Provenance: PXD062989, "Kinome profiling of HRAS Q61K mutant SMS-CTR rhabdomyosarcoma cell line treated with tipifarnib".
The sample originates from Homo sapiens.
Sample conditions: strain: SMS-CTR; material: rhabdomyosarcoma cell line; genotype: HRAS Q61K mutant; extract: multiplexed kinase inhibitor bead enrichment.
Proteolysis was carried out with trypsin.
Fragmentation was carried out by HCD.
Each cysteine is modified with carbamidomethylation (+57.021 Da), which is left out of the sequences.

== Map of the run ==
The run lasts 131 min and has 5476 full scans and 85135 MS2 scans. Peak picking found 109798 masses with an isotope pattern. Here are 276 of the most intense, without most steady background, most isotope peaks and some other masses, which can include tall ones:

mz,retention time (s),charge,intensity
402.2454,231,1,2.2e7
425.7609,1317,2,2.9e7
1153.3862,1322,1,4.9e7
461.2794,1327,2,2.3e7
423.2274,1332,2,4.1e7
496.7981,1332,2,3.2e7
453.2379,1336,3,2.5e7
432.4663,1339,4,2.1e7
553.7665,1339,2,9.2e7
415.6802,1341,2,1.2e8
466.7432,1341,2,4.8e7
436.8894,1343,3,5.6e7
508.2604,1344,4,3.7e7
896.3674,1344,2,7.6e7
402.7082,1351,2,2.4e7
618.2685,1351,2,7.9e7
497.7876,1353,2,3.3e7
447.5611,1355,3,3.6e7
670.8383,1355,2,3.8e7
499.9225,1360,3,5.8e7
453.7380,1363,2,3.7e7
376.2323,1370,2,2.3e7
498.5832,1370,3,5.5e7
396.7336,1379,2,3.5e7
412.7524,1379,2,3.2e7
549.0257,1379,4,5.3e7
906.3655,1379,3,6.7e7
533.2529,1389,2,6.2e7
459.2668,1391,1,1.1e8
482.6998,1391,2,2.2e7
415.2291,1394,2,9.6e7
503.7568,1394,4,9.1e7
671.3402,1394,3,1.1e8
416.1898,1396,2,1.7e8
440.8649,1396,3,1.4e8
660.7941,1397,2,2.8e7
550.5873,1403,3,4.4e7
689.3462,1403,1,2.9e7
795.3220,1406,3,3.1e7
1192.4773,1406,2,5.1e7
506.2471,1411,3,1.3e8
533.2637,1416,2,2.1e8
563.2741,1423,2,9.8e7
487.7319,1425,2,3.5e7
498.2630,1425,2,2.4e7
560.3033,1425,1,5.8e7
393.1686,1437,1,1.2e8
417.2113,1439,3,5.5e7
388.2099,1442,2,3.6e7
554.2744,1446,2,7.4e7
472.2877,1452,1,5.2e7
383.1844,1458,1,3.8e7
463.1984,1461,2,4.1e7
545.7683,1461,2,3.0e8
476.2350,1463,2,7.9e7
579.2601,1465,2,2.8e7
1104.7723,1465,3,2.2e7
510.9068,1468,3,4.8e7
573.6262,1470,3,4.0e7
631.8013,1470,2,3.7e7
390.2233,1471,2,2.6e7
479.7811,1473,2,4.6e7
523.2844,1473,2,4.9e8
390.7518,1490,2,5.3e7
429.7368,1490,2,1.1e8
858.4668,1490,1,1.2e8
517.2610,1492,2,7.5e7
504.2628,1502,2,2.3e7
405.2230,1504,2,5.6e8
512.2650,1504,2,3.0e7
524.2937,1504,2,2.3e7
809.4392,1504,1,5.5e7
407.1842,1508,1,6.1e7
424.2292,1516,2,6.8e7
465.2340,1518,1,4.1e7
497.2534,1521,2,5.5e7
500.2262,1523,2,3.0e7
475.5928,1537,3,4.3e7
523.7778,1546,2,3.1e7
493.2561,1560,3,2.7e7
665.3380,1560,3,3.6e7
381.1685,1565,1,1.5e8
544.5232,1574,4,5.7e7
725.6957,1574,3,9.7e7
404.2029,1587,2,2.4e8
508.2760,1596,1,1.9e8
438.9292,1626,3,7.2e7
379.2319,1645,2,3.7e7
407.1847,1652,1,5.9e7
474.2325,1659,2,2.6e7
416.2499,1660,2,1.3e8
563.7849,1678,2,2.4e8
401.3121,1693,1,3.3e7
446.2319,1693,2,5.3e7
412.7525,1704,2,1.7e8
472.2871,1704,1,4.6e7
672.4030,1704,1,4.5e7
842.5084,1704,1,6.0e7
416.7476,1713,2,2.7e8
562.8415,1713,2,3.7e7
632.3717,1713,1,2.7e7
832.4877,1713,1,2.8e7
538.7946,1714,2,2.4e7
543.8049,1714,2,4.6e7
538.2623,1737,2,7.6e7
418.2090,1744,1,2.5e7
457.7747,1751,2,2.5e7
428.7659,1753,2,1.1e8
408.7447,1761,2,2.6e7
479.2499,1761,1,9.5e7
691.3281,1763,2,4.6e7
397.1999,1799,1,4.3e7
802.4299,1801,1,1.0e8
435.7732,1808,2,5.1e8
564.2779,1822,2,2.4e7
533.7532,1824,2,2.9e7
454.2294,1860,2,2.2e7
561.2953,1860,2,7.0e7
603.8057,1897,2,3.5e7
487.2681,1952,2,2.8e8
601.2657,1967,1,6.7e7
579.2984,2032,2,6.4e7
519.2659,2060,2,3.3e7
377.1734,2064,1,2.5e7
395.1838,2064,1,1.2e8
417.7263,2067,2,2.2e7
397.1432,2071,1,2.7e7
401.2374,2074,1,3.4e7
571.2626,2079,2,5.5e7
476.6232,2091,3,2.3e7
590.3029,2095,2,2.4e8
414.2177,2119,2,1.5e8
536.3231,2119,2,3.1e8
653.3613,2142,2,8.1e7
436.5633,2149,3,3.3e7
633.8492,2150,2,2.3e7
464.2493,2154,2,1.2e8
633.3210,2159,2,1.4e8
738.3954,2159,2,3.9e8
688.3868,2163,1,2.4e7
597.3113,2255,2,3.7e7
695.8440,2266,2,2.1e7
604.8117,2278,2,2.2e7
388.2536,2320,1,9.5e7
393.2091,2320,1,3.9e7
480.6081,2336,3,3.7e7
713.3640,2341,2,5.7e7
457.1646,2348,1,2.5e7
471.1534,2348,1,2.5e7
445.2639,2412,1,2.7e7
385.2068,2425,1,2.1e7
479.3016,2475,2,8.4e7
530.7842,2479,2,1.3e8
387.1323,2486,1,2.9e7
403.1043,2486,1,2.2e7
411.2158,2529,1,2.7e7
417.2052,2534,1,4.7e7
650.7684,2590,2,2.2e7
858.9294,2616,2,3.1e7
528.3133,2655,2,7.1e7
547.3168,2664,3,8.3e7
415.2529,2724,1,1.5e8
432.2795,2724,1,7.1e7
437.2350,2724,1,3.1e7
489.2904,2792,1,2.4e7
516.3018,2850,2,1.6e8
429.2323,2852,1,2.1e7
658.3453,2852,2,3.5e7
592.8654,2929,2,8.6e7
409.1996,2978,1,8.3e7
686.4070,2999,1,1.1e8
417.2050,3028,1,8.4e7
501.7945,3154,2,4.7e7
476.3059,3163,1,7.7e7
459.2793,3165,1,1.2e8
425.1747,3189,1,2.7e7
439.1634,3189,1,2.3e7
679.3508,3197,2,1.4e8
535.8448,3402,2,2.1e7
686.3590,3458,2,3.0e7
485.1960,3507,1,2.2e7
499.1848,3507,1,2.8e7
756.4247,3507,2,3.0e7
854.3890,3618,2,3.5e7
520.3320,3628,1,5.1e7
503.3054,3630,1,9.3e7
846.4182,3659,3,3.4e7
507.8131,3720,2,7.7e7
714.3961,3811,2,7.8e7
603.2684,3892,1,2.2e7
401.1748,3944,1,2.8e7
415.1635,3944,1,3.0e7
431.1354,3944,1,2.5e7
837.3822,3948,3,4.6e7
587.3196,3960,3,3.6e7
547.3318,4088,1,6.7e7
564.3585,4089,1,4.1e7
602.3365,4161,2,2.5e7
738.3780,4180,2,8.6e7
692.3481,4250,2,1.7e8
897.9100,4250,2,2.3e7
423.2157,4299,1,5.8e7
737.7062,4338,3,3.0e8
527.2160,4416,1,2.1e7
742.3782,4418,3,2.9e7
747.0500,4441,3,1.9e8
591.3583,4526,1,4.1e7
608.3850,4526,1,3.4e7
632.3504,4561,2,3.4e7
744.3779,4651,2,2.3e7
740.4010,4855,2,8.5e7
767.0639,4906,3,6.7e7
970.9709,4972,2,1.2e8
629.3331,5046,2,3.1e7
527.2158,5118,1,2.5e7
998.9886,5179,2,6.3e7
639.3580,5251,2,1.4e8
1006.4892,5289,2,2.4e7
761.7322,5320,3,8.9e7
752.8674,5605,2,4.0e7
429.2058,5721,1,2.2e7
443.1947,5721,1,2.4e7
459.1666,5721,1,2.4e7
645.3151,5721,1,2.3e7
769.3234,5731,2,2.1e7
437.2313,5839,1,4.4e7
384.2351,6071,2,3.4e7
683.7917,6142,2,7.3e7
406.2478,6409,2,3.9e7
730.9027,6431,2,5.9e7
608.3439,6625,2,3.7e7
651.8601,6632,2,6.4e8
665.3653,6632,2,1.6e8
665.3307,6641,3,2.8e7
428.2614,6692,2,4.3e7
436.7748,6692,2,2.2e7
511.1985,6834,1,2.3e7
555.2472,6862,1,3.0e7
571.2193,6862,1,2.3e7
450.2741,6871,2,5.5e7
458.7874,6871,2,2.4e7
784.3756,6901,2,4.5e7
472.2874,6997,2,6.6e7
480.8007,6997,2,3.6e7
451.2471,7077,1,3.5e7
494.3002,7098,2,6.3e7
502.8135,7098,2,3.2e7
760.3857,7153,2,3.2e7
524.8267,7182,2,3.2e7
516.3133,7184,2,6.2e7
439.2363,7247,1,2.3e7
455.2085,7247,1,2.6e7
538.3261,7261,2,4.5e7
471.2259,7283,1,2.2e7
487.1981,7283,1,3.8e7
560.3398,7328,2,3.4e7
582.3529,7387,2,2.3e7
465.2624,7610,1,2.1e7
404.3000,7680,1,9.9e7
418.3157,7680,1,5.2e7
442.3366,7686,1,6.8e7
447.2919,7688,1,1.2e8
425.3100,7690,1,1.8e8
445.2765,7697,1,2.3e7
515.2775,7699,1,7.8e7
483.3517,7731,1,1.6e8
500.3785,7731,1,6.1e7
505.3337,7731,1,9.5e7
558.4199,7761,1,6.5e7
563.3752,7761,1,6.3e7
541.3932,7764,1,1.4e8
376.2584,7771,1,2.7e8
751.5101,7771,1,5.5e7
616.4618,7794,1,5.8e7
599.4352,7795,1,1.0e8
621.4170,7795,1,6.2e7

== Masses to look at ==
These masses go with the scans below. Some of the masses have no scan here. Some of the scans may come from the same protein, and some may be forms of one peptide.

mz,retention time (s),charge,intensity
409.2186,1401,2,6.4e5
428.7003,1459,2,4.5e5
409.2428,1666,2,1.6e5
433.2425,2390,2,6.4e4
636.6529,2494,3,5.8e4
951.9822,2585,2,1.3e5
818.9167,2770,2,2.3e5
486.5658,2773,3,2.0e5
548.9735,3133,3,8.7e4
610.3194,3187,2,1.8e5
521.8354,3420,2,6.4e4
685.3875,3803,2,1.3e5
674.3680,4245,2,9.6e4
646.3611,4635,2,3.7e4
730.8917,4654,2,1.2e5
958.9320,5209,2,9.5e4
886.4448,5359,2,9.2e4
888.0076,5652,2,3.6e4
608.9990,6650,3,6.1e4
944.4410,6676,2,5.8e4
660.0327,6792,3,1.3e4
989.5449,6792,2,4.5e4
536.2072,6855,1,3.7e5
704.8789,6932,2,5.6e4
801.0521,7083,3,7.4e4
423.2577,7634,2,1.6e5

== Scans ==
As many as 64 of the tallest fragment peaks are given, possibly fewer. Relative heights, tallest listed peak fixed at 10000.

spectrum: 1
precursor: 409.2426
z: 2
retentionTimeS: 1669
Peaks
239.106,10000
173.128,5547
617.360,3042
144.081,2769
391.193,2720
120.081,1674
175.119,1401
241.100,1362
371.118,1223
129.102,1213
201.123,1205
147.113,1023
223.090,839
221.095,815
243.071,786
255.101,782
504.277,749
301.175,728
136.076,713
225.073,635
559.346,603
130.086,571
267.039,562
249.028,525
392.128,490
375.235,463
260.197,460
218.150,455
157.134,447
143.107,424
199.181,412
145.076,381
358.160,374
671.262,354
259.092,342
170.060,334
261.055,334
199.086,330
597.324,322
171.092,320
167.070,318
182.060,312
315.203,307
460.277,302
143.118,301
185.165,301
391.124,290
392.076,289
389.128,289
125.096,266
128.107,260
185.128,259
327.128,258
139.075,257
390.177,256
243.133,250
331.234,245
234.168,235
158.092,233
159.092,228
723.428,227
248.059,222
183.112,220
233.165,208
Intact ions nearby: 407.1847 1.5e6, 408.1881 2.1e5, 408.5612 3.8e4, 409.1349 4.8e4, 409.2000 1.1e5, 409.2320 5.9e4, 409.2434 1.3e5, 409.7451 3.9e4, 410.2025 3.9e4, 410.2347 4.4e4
Fragment matches: y1 +R at 175.119, y3 +SI at 375.235, y4 +E at 504.277, y5 +L at 617.360, b2 +TV at 201.123, y1-NH3 at 158.092, b2-H2O at 183.112, a2 at 173.128
Candidates, best first:
* TVLESIR: 0.90

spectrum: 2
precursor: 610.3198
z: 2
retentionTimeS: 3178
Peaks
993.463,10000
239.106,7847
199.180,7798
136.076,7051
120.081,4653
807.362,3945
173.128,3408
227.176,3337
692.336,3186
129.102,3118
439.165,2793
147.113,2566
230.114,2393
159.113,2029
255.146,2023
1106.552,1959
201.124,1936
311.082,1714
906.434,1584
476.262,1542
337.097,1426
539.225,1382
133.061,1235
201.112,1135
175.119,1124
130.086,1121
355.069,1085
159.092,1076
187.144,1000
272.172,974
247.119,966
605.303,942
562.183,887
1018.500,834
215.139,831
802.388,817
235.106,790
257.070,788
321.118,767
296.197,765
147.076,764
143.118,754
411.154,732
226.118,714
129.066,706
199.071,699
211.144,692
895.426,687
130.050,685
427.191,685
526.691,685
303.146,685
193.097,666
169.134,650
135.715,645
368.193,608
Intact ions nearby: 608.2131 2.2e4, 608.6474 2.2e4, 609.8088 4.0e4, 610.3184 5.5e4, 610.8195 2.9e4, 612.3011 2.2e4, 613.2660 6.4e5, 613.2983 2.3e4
Fragment matches: y1 +R at 175.119, y2 +P at 272.172, y4 +GF at 476.262, y5 +E at 605.303, y6 +S at 692.336, y7 +D at 807.362, y8 +V at 906.434, y9 +S at 993.463, y10 +L at 1106.552, b2 +IL at 227.176, y2-NH3 at 255.146, b3-H2O at 296.197, a2 at 199.180, int. LS-CO at 173.128, int. LS at 201.124, immonium F at 120.081
Candidates, best first:
* ILSVDSEGFPR: 0.99

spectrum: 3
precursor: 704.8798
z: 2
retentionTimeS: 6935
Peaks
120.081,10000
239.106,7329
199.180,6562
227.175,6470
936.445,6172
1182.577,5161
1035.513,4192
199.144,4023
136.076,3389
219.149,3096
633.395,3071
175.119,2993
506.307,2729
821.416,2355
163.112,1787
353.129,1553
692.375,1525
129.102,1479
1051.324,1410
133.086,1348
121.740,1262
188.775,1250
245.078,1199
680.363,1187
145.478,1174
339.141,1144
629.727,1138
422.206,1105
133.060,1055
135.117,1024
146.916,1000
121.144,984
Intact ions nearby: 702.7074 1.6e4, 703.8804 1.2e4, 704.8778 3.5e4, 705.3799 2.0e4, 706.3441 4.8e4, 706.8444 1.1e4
Fragment matches: y1 +R at 175.119, y4 +AFL at 506.307, y6 +AD at 692.375, y7 +E at 821.416, y8 +D at 936.445, y9 +V at 1035.513, y10 +F at 1182.577, b2 +LL at 227.175, a2 at 199.180, int. DE at 245.078, immonium F at 120.081
Candidates, best first:
* LLFVDEADAFLR: 0.99

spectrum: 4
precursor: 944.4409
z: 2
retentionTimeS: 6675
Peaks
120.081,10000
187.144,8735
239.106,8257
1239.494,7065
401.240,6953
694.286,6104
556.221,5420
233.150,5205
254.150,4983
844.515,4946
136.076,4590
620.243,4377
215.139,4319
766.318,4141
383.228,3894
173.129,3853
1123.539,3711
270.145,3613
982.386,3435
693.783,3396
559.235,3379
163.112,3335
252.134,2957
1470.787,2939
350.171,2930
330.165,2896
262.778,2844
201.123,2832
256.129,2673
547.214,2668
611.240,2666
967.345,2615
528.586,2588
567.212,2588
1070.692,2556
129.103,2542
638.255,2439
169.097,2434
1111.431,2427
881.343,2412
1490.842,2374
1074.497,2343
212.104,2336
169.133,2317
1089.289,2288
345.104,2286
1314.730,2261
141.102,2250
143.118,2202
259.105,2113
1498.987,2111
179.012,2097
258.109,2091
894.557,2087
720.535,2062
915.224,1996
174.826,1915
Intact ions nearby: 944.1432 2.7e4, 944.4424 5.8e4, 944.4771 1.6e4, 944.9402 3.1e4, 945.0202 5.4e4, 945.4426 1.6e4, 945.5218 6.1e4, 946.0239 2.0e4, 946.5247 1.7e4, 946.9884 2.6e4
Fragment matches: b6 at 567.212, b7 +A at 638.255, b8 +Q at 766.318, b9 +D at 881.343, b10 +T at 982.386, b11 +E at 1111.431, b11++ at 556.221, b12 +Q at 1239.494, b12++ at 620.243, b13++ +F at 693.783, b11-H2O++ at 547.214, b12-H2O++ at 611.240, int. ADA at 258.109, immonium F at 120.081
Candidates, best first:
* DGHADAAQDTEQFVATVL: 0.80

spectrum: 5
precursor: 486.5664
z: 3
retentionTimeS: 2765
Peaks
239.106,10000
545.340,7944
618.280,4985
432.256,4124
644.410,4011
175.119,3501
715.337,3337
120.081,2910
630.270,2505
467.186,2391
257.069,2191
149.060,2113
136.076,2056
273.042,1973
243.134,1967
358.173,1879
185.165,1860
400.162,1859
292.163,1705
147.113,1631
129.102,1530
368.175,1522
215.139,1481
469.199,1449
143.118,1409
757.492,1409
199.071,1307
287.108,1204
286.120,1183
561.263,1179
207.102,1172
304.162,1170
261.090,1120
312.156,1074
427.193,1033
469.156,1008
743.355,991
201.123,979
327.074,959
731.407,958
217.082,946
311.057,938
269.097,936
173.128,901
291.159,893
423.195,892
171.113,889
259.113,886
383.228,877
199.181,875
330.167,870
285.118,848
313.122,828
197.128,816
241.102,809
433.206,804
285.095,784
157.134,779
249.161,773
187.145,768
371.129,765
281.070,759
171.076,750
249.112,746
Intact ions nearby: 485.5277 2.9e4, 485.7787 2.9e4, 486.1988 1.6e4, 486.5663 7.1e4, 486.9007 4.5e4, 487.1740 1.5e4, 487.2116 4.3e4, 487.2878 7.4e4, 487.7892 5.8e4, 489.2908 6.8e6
Fragment matches: y1 +R at 175.119, y2 +E at 304.162, y3 +E at 433.206, y4 +Q at 561.263, y5 +G at 618.280, y6 +P at 715.337, y6++ at 358.173, b3 +MVH at 368.175, b5 +FD at 630.270, b6 +L at 743.355, int. HFD at 400.162, immonium F at 120.081
Candidates, best first:
* MVHFDLPGQEER: 0.99

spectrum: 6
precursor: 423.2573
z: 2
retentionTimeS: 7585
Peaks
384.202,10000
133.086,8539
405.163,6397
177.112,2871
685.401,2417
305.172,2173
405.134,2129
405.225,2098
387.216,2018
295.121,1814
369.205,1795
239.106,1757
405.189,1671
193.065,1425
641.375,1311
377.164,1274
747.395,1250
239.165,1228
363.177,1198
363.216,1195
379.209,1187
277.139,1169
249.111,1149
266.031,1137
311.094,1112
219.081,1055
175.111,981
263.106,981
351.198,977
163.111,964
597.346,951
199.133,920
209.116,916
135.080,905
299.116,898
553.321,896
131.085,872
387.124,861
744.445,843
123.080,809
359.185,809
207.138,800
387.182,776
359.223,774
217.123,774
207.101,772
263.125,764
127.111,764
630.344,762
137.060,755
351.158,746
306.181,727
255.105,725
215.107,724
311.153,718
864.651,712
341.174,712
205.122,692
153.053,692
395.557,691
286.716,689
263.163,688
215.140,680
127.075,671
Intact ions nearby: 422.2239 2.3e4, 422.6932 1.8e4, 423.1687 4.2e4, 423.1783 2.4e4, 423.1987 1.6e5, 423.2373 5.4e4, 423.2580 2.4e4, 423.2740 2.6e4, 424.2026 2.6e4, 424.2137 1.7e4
Fragment matches: no assignments
Candidates, best first: unidentified

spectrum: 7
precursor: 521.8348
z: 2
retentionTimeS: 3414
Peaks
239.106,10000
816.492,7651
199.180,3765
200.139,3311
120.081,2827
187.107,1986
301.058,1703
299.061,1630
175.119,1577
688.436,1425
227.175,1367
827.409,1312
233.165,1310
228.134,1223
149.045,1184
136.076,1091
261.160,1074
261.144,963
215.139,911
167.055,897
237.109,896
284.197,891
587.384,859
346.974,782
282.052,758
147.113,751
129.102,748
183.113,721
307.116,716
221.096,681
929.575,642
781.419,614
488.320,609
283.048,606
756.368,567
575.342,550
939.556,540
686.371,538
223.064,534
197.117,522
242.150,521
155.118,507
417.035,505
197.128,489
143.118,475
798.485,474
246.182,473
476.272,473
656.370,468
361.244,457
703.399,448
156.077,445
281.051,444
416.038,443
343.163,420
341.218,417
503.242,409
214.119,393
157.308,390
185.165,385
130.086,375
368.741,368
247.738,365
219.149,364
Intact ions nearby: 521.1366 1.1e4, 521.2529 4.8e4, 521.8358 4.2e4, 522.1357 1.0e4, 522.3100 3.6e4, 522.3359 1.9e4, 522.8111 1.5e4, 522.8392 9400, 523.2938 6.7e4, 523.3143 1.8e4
Fragment matches: y1 +R at 175.119, y4 +TVL at 488.320, y5 +V at 587.384, y6 +T at 688.436, y8 +GA at 816.492, y9 +L at 929.575, b2 +LL at 227.175, b3 +G at 284.197, y8-H2O at 798.485, a2 at 199.180, int. LGA at 242.150
Candidates, best first:
* LLGATVTVLR: 0.99

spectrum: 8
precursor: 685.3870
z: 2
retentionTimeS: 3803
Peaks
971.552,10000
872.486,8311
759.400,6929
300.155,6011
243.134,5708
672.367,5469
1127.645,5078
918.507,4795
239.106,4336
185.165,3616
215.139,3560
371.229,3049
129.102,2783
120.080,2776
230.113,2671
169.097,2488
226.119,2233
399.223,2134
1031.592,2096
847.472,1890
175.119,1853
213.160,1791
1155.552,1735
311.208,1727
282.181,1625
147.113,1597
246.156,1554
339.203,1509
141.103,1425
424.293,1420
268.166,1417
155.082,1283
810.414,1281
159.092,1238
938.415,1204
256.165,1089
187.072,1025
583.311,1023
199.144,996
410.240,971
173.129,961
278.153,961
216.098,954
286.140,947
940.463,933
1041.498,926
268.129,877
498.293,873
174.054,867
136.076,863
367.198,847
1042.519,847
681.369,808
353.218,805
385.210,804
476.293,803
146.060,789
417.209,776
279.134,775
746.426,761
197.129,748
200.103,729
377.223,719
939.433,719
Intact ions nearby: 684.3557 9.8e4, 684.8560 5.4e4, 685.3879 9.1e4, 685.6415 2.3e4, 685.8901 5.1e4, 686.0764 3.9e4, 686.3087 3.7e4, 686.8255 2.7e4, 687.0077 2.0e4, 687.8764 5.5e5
Fragment matches: y1 +R at 175.119, y2 +A at 246.156, y6 at 672.367, y7 +S at 759.400, y8 +L at 872.486, y9 +V at 971.552, y11 +GV at 1127.645, b2 +LE at 243.134, b3 +G at 300.155, b4 +V at 399.223, b5 +V at 498.293, a2 at 215.139, a4 at 371.229, int. VL-CO at 185.165, int. EG at 187.072, int. VV at 199.144, int. VL at 213.160, int. GVV at 256.165, int. EGV-H2O at 268.129, int. EGV at 286.140, int. EGVV at 385.210
Candidates, best first:
* LEGVVLSPSLEAR: 0.99

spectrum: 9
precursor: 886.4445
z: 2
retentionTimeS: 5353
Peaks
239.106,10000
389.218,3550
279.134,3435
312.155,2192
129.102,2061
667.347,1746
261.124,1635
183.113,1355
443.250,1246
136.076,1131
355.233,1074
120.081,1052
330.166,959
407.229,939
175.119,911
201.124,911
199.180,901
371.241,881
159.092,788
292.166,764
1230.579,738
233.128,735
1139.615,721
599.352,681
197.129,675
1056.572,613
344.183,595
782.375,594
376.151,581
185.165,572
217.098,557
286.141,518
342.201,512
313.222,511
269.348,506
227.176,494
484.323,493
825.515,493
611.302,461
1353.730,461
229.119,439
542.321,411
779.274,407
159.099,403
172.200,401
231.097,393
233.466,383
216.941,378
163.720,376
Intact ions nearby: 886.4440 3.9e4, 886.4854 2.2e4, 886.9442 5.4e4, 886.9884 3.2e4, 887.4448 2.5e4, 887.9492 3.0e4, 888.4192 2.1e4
Fragment matches: y2 +PY at 279.134, y3 +K at 407.229, y5 +PY at 667.347, y6 +D at 782.375, y10 at 1230.579, b2 +VT at 201.124, b3 +E at 330.166, b4 +L at 443.250, b5 +V at 542.321, y2-H2O at 261.124, y3-H2O at 389.218, b2-H2O at 183.113, b3-H2O at 312.155, int. VDA at 286.141, int. ELV at 342.201, int. TEL at 344.183, int. YDP at 376.151, immonium Y at 136.076
Candidates, best first:
* VTELVDAVYDPYKPY: 0.99

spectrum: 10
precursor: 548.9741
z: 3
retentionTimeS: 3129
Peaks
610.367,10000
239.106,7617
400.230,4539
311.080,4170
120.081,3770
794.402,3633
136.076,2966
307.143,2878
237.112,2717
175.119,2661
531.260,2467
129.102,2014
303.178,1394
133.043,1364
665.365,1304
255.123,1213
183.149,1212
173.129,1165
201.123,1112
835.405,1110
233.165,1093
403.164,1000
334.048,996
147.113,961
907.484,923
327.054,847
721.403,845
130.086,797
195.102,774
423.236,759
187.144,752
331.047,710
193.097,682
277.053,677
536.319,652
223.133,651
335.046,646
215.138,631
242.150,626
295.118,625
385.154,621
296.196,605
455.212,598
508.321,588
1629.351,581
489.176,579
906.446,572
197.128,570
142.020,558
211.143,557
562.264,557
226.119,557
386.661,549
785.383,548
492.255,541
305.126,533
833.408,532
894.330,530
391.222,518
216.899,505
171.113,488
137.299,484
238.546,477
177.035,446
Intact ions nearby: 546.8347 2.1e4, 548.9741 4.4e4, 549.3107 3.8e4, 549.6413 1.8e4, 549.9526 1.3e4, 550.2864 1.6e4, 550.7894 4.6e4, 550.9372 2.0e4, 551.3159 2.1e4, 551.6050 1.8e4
Fragment matches: y1 +R at 175.119, y2 +Q at 303.178, y3 +P at 400.230, y5 +PL at 610.367, b2 +TL at 215.138, b4 +AH at 423.236, b5 +L at 536.319, b6 +E at 665.365, b7 +E at 794.402, b8 +L at 907.484, y6-NH3 at 721.403, b2-H2O at 197.128, a2 at 187.144, a5 at 508.321
Candidates, best first:
* TLAHLEELQPLPQR: 0.99

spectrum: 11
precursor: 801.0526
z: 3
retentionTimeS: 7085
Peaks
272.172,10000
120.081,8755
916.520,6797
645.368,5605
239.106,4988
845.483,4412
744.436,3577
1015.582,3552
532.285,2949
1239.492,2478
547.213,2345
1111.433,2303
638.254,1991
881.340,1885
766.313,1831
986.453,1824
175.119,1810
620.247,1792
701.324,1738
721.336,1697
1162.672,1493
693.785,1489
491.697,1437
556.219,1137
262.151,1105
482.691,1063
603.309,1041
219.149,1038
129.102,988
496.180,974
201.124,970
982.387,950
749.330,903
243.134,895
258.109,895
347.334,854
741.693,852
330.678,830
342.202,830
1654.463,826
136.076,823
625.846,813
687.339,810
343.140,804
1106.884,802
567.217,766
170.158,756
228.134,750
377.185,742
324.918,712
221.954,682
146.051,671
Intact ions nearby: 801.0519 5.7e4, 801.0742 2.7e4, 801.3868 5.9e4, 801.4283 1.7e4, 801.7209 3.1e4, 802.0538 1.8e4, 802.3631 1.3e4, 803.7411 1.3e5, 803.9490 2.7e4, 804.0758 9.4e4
Fragment matches: y1 +R at 175.119, y2 +S at 262.151, y5 +QAA at 532.285, y6 +L at 645.368, y7 +V at 744.436, y8 +T at 845.483, y9 +A at 916.520, y10 +V at 1015.582, b5 at 496.180, b6 +A at 567.217, b7 +A at 638.254, b8 +Q at 766.313, b9 +D at 881.340, b10 +T at 982.387, b10++ at 491.697, b11 +E at 1111.433, b11++ at 556.219, b12 +Q at 1239.492, b12++ at 620.247, b13++ +F at 693.785, b10-H2O++ at 482.691, b11-H2O++ at 547.213, int. TV at 201.124, int. EQ at 258.109, immonium F at 120.081
Candidates, best first:
* DGHADAAQDTEQFVATVLQAASR: 0.99

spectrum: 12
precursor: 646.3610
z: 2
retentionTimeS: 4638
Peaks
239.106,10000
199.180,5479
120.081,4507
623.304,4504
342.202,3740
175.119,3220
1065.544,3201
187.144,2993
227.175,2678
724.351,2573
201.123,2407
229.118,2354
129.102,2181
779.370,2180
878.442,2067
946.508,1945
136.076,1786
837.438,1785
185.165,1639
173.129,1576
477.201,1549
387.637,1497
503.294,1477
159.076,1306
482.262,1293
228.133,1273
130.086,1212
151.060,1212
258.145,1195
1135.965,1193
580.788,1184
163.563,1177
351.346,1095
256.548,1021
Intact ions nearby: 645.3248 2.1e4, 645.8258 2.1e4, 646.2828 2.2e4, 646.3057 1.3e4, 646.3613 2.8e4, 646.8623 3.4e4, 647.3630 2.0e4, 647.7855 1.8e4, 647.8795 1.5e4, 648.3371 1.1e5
Fragment matches: y5 at 623.304, y6 +T at 724.351, y7 +L at 837.438, y9 +DI at 1065.544, b2 +II at 227.175, b3 +D at 342.202, y1-H2O at 129.102, y1-NH3 at 130.086, a2 at 199.180, int. TPYD at 477.201, immonium Y at 136.076
Candidates, best first:
* IIDILTPYDTK: 0.99

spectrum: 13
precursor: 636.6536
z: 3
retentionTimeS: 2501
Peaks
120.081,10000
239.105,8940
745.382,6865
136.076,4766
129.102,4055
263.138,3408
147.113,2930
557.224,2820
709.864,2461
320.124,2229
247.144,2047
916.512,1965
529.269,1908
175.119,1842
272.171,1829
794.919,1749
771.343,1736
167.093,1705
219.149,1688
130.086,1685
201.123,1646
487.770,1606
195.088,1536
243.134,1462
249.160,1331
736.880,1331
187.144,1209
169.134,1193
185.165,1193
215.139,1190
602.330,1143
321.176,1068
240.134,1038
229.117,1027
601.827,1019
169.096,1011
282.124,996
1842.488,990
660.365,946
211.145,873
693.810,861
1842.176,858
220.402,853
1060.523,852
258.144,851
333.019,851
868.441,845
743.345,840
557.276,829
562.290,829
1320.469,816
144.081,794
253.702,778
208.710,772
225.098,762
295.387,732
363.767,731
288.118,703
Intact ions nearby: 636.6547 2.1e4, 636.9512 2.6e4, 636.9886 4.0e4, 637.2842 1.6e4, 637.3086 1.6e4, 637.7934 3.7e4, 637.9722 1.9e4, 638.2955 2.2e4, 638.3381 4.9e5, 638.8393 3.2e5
Fragment matches: y1 +R at 175.119, y6 at 660.365, y9++ +TGR at 487.770, y11++ +LD at 601.827, y13++ +TD at 709.864, y14++ +A at 745.382, y15++ +V at 794.919, y16++ +F at 868.441, b3 +GDF at 320.124, int. ATD at 288.118, immonium F at 120.081, y11++ 13C at 602.330
Candidates, best first:
* GDFVATDLDTGRPSTTVR: 0.90

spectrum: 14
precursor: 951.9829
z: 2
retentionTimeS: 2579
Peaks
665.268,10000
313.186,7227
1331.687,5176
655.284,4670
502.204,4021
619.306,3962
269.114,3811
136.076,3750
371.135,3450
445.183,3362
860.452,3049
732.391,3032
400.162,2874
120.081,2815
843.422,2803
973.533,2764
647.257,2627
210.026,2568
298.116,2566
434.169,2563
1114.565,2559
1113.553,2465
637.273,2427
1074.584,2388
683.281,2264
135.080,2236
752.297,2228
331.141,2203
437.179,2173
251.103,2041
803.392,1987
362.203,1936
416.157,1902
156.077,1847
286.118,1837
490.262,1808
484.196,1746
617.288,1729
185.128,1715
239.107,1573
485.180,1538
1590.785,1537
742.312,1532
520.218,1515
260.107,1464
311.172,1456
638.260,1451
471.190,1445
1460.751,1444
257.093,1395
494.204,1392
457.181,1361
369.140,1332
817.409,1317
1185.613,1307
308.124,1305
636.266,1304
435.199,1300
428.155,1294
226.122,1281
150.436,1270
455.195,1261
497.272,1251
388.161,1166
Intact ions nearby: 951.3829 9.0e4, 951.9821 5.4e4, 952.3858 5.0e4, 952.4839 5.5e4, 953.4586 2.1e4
Fragment matches: y3 +QSK at 362.203, y4 +Q at 490.262, y5 +E at 619.306, y6 +L at 732.391, y7 +Q at 860.452, y8 +L at 973.533, y9 +T at 1074.584, y11 +EQ at 1331.687, y13 +MQ at 1590.785, b2 +LA at 185.128, b3 +Q at 313.186, y7-NH3 at 843.422, y10-NH3 at 1185.613, int. AQM at 331.141
Candidates, best first:
* LAQMQEQTLQLEQQSK: 0.99

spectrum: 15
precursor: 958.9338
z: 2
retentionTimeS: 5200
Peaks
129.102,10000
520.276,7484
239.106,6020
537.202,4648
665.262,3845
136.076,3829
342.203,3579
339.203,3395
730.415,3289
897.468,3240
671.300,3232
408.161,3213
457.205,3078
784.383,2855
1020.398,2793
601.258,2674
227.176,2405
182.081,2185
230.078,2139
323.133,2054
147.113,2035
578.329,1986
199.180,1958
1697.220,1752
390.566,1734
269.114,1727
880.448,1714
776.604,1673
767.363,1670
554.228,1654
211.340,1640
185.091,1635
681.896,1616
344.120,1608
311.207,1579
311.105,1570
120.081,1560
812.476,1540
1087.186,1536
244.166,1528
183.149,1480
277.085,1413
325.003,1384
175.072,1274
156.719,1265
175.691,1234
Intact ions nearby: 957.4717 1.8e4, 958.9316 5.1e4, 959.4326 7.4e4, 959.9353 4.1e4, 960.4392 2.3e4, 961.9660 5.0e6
Fragment matches: y1 +Y at 182.081, y2 +S at 269.114, y8 at 1020.398, b2 +IL at 227.176, b3 +D at 342.203, b7 at 784.383, b8 +I at 897.468, b7-NH3 at 767.363, b8-NH3 at 880.448, a2 at 199.180, int. NDN at 344.120, int. PYM(ox) at 408.161, int. NDNI at 457.205, int. PYM(ox)E at 537.202, int. PYM(ox)EQ at 665.262, immonium Y at 136.076
Candidates, best first:
* ILDVNDNIPYM(ox)EQSSY: 0.90

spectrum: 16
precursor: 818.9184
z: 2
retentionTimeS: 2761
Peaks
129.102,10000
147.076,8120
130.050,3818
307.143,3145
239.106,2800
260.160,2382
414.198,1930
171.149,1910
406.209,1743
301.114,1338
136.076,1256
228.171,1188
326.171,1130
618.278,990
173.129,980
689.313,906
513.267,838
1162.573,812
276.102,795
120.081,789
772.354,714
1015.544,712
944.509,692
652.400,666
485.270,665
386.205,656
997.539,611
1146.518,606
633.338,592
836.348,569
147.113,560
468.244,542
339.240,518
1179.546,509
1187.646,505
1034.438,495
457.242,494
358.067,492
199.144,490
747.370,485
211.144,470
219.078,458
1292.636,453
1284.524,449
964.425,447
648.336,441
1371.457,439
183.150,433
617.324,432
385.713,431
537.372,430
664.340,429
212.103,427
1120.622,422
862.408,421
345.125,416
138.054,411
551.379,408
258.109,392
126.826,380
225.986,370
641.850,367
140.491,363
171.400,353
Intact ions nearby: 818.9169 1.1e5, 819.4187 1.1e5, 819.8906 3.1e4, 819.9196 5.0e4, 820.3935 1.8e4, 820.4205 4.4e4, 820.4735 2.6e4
Fragment matches: y1 +Q at 147.076, y2 +L at 260.160, b2 +VV at 199.144, b5 +KPL at 537.372, b6 +D at 652.400, b8 +YE at 944.509, b9 +A at 1015.544, b10 +M(ox) at 1162.573, y1-NH3 at 130.050, y4-H2O at 457.242, b9-H2O at 997.539, a2 at 171.149, int. PLD at 326.171, int. KPL at 339.240, int. PLDYE at 618.278, int. PLDYEA at 689.313, immonium Y at 136.076
Candidates, best first:
* VVKPLDYEAM(ox)QSLQ: 0.99

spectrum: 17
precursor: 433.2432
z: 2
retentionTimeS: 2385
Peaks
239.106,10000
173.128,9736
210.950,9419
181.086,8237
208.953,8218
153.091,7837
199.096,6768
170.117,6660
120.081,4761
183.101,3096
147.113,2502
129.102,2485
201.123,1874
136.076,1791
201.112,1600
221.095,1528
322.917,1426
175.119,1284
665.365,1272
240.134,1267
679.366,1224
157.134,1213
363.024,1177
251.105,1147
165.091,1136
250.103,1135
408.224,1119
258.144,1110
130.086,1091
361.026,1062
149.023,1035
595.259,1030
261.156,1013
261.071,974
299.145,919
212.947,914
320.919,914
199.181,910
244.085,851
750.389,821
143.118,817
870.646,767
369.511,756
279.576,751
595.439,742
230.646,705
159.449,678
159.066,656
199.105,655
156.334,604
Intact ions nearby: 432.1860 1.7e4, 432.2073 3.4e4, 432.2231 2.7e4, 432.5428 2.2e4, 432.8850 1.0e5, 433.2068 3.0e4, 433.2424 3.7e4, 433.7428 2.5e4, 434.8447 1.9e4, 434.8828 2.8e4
Fragment matches: y1 +K at 147.113, y2 +N at 261.156, y3 +F at 408.224, y6 +GSL at 665.365, b2 +SL at 201.123, b3 +G at 258.144, y1-H2O at 129.102, y1-NH3 at 130.086, b3-H2O at 240.134, a2 at 173.128, immonium F at 120.081
Candidates, best first:
* SLGSLFNK: 0.70

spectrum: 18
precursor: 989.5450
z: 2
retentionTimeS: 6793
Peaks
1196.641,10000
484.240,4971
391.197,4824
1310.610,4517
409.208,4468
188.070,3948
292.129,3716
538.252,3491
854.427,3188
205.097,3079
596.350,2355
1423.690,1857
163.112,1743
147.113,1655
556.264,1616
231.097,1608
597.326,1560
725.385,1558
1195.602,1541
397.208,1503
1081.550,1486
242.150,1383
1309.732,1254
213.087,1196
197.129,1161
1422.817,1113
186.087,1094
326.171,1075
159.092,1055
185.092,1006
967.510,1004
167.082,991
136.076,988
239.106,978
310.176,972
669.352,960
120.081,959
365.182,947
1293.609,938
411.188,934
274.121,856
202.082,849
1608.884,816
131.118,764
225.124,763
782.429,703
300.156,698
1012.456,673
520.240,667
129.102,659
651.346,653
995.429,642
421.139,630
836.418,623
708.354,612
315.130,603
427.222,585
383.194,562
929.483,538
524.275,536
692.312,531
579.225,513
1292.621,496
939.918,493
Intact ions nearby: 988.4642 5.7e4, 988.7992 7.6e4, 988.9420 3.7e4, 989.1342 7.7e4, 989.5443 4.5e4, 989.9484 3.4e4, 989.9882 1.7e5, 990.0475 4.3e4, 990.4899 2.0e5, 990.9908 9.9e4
Fragment matches: y6 at 596.350, y7 +E at 725.385, y9 +FG at 929.483, y12 +PGL at 1196.641, y13 +L at 1309.732, y14 +L at 1422.817, y16 +GE at 1608.884, b2 +LQ at 242.150, b4 +QG at 427.222, b5 +E at 556.264, b6 +L at 669.352, b7 +L at 782.429, y7-NH3 at 708.354, b2-NH3 at 225.124, b5-H2O at 538.252, b6-H2O at 651.346, int. GEL at 300.156, int. QGE at 315.130, immonium F at 120.081
Candidates, best first:
* LQQGELLPGLFGEPGPLGR: 0.99

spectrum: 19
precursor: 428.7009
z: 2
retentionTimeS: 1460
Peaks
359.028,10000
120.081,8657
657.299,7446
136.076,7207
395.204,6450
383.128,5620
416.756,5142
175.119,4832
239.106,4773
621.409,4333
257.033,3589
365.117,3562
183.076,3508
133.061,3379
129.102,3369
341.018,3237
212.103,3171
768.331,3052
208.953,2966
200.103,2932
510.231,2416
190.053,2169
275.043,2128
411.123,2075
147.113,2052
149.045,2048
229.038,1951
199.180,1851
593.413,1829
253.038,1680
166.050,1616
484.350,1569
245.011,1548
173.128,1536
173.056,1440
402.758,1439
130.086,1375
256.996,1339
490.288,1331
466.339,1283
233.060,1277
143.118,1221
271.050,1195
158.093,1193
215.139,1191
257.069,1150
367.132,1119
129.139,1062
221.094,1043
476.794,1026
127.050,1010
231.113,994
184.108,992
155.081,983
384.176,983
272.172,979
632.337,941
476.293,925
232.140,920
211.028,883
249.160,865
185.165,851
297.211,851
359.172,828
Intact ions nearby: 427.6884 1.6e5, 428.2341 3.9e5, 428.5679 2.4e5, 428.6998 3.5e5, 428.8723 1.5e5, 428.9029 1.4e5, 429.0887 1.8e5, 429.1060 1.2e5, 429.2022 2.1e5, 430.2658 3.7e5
Fragment matches: y1 +R at 175.119, y2 +G at 232.140, y3 +Y at 395.204, y4 +D at 510.231, y5 +F at 657.299, b2 +AQ at 200.103, y1-NH3 at 158.093, y6-NH3 at 768.331, y6-H2O++ at 384.176, b2-NH3 at 183.076, immonium F at 120.081, immonium Y at 136.076
Candidates, best first:
* AQFDYGR: 0.98

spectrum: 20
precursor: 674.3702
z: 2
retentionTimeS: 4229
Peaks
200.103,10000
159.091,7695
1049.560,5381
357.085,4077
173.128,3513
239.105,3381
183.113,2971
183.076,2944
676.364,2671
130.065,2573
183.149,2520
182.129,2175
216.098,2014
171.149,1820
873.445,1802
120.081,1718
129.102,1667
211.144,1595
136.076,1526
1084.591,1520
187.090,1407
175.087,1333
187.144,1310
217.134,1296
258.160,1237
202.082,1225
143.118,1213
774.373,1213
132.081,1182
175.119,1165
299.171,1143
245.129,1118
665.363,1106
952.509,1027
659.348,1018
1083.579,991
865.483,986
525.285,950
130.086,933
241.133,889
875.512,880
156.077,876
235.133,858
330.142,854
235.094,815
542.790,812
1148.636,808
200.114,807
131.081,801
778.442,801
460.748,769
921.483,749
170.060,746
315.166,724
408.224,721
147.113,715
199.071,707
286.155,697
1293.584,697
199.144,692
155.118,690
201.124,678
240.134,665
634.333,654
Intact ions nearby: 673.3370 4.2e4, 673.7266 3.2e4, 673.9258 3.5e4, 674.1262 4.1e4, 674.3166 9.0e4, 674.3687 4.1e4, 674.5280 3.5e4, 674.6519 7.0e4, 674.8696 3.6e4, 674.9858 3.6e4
Fragment matches: y1 +K at 147.113, y3 +FN at 408.224, y6 +GSL at 665.363, y7 +L at 778.442, y8 +S at 865.483, y9 +S at 952.509, y10 +P at 1049.560, y10++ at 525.285, y11 +V at 1148.636, b2 +AQ at 200.103, b3 +V at 299.171, y1-H2O at 129.102, y1-NH3 at 130.086, b2-NH3 at 183.076, immonium F at 120.081
Candidates, best first:
* AQVPSSLGSLFNK: 0.99

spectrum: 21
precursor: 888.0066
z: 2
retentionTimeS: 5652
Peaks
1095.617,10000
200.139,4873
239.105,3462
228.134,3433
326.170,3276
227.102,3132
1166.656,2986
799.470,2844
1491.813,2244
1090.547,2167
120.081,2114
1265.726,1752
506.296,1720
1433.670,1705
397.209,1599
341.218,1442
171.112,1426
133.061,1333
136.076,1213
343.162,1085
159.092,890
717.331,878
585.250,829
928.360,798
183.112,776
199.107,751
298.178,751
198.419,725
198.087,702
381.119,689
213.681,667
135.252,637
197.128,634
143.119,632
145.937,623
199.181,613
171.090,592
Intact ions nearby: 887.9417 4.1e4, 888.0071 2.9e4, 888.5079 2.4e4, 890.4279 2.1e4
Fragment matches: y7 at 799.470, y10 +PAQ at 1095.617, y11 +A at 1166.656, y12 +V at 1265.726, y14 +PE at 1491.813, b2 +VA at 171.112, a2 at 143.119, int. PEV at 326.170, int. PEVA at 397.209
Candidates, best first:
* VALPEVAPAQPLTEALR: 0.90

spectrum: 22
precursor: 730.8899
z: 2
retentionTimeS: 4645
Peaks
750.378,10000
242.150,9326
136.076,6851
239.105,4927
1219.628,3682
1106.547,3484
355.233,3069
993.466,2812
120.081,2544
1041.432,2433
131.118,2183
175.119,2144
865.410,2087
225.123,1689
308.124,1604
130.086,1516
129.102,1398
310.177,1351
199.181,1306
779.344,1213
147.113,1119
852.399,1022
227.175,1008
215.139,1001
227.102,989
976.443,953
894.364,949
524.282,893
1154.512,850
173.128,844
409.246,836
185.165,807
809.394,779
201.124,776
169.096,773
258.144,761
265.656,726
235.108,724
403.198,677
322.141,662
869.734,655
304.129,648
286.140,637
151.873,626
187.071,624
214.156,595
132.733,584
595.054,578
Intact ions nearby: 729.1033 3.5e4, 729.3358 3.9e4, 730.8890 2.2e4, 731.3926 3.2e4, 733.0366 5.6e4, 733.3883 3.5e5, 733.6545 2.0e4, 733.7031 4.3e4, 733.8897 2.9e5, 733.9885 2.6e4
Fragment matches: y1 +R at 175.119, y4 +SYV at 524.282, y6 +PE at 750.378, y7 +D at 865.410, y8 +Q at 993.466, y9 +L at 1106.547, y10 +L at 1219.628, b2 +LQ at 242.150, b3 +L at 355.233, y8-NH3 at 976.443, b2-NH3 at 225.123, a2 at 214.156, int. LL-CO at 199.181, int. PE at 227.102, int. LL at 227.175, immonium Y at 136.076
Candidates, best first:
* LQLLQDPESYVR: 0.99

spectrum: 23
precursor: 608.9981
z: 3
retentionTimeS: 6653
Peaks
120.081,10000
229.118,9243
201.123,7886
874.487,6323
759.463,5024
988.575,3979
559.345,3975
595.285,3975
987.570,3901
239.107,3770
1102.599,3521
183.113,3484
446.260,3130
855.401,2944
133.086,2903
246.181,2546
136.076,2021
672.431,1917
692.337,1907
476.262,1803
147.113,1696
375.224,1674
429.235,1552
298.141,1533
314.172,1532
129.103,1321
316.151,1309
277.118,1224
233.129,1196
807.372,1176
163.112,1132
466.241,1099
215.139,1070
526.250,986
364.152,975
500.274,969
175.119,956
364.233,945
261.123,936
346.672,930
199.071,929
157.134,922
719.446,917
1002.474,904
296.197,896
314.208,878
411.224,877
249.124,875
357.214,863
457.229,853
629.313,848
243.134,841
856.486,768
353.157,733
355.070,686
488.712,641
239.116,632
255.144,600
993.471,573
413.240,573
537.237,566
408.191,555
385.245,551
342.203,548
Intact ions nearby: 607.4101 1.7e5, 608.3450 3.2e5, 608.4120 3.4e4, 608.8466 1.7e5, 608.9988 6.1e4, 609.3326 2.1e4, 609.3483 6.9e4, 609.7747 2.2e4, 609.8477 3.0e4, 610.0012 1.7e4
Against scan 2, the neutral mass is about 605.35 Da heavier. Shared peaks include that scan's y1, y4, y6, y7 and y9.
Fragment matches: y1 +R at 175.119, y4 +GFP at 476.262, y6 +SE at 692.337, y6++ at 346.672, y7 +D at 807.372, y9 +SV at 993.471, b2 +LE at 243.134, b6 at 719.446, y2-NH3 at 255.144, a2 at 215.139, immonium F at 120.081
Candidates, best first:
* LELLHILSVDSEGFPR: 0.70

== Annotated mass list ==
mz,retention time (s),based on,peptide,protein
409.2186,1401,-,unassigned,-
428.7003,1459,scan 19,AQFDYGR,ATAD3A (or a close relative)
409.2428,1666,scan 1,TVLESIR,ATAD3A (or a close relative)
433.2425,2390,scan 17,SLGSLFNK (uncertain),"ARMCX3, if the peptide is right"
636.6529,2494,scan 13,GDFVATDLDTGRPSTTVR,"DSG1, a contaminant"
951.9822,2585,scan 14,LAQMQEQTLQLEQQSK,ATAD3A (or a close relative)
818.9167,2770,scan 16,VVKPLDYEAM(ox)QSLQ,"DSG1, a contaminant"
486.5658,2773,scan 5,MVHFDLPGQEER,ATAD3A (or a close relative)
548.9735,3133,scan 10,TLAHLEELQPLPQR,BRAT1
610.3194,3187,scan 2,ILSVDSEGFPR,BRAT1
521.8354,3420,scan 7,LLGATVTVLR,BRAT1
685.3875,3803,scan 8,LEGVVLSPSLEAR,ATAD3A (or a close relative)
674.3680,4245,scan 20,AQVPSSLGSLFNK,ARMCX3
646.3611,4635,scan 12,IIDILTPYDTK,PIP4K2B
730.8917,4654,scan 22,LQLLQDPESYVR,BRAT1
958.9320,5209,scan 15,ILDVNDNIPYM(ox)EQSSY,"DSG1, a contaminant"
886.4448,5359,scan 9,VTELVDAVYDPYKPY,COG7
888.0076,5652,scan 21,VALPEVAPAQPLTEALR,BRAT1
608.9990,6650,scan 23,LELLHILSVDSEGFPR (uncertain),"BRAT1, if the peptide is right"
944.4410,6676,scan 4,DGHADAAQDTEQFVATVL (uncertain),"BRAT1, if the peptide is right"
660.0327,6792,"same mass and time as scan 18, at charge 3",LQQGELLPGLFGEPGPLGR,BRAT1
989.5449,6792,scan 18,LQQGELLPGLFGEPGPLGR,BRAT1
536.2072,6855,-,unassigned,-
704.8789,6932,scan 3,LLFVDEADAFLR,ATAD3A (or a close relative)
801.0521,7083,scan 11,DGHADAAQDTEQFVATVLQAASR,BRAT1
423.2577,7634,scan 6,unassigned,-

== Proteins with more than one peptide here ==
- Scans 1, 3, 5, 8, 14 and 19: 6 peptides of ATPase family AAA domain-containing protein 3A (ATAD3A, Q9NVI7). These scans cover residues 77-92, 221-227, 315-327, 407-418, 470-481 and 507-513 of its 586 residues. Each could also come from a close relative.
- Scans 2, 7, 10, 11, 18, 21 and 22: 7 peptides of Integrator complex assembly factor BRAT1 (BRAT1, Q6PJG6). These scans cover residues 93-111, 368-381, 390-399, 551-562, 599-609, 622-644 and 677-693 of its 821 residues. Scans 4 and 23 may belong here too.
- Scans 13, 15 and 16: 3 peptides of Desmoglein-1 (DSG1, Q02413), a common contaminant. These scans cover residues 259-274, 333-346 and 405-422 of its 1049 residues.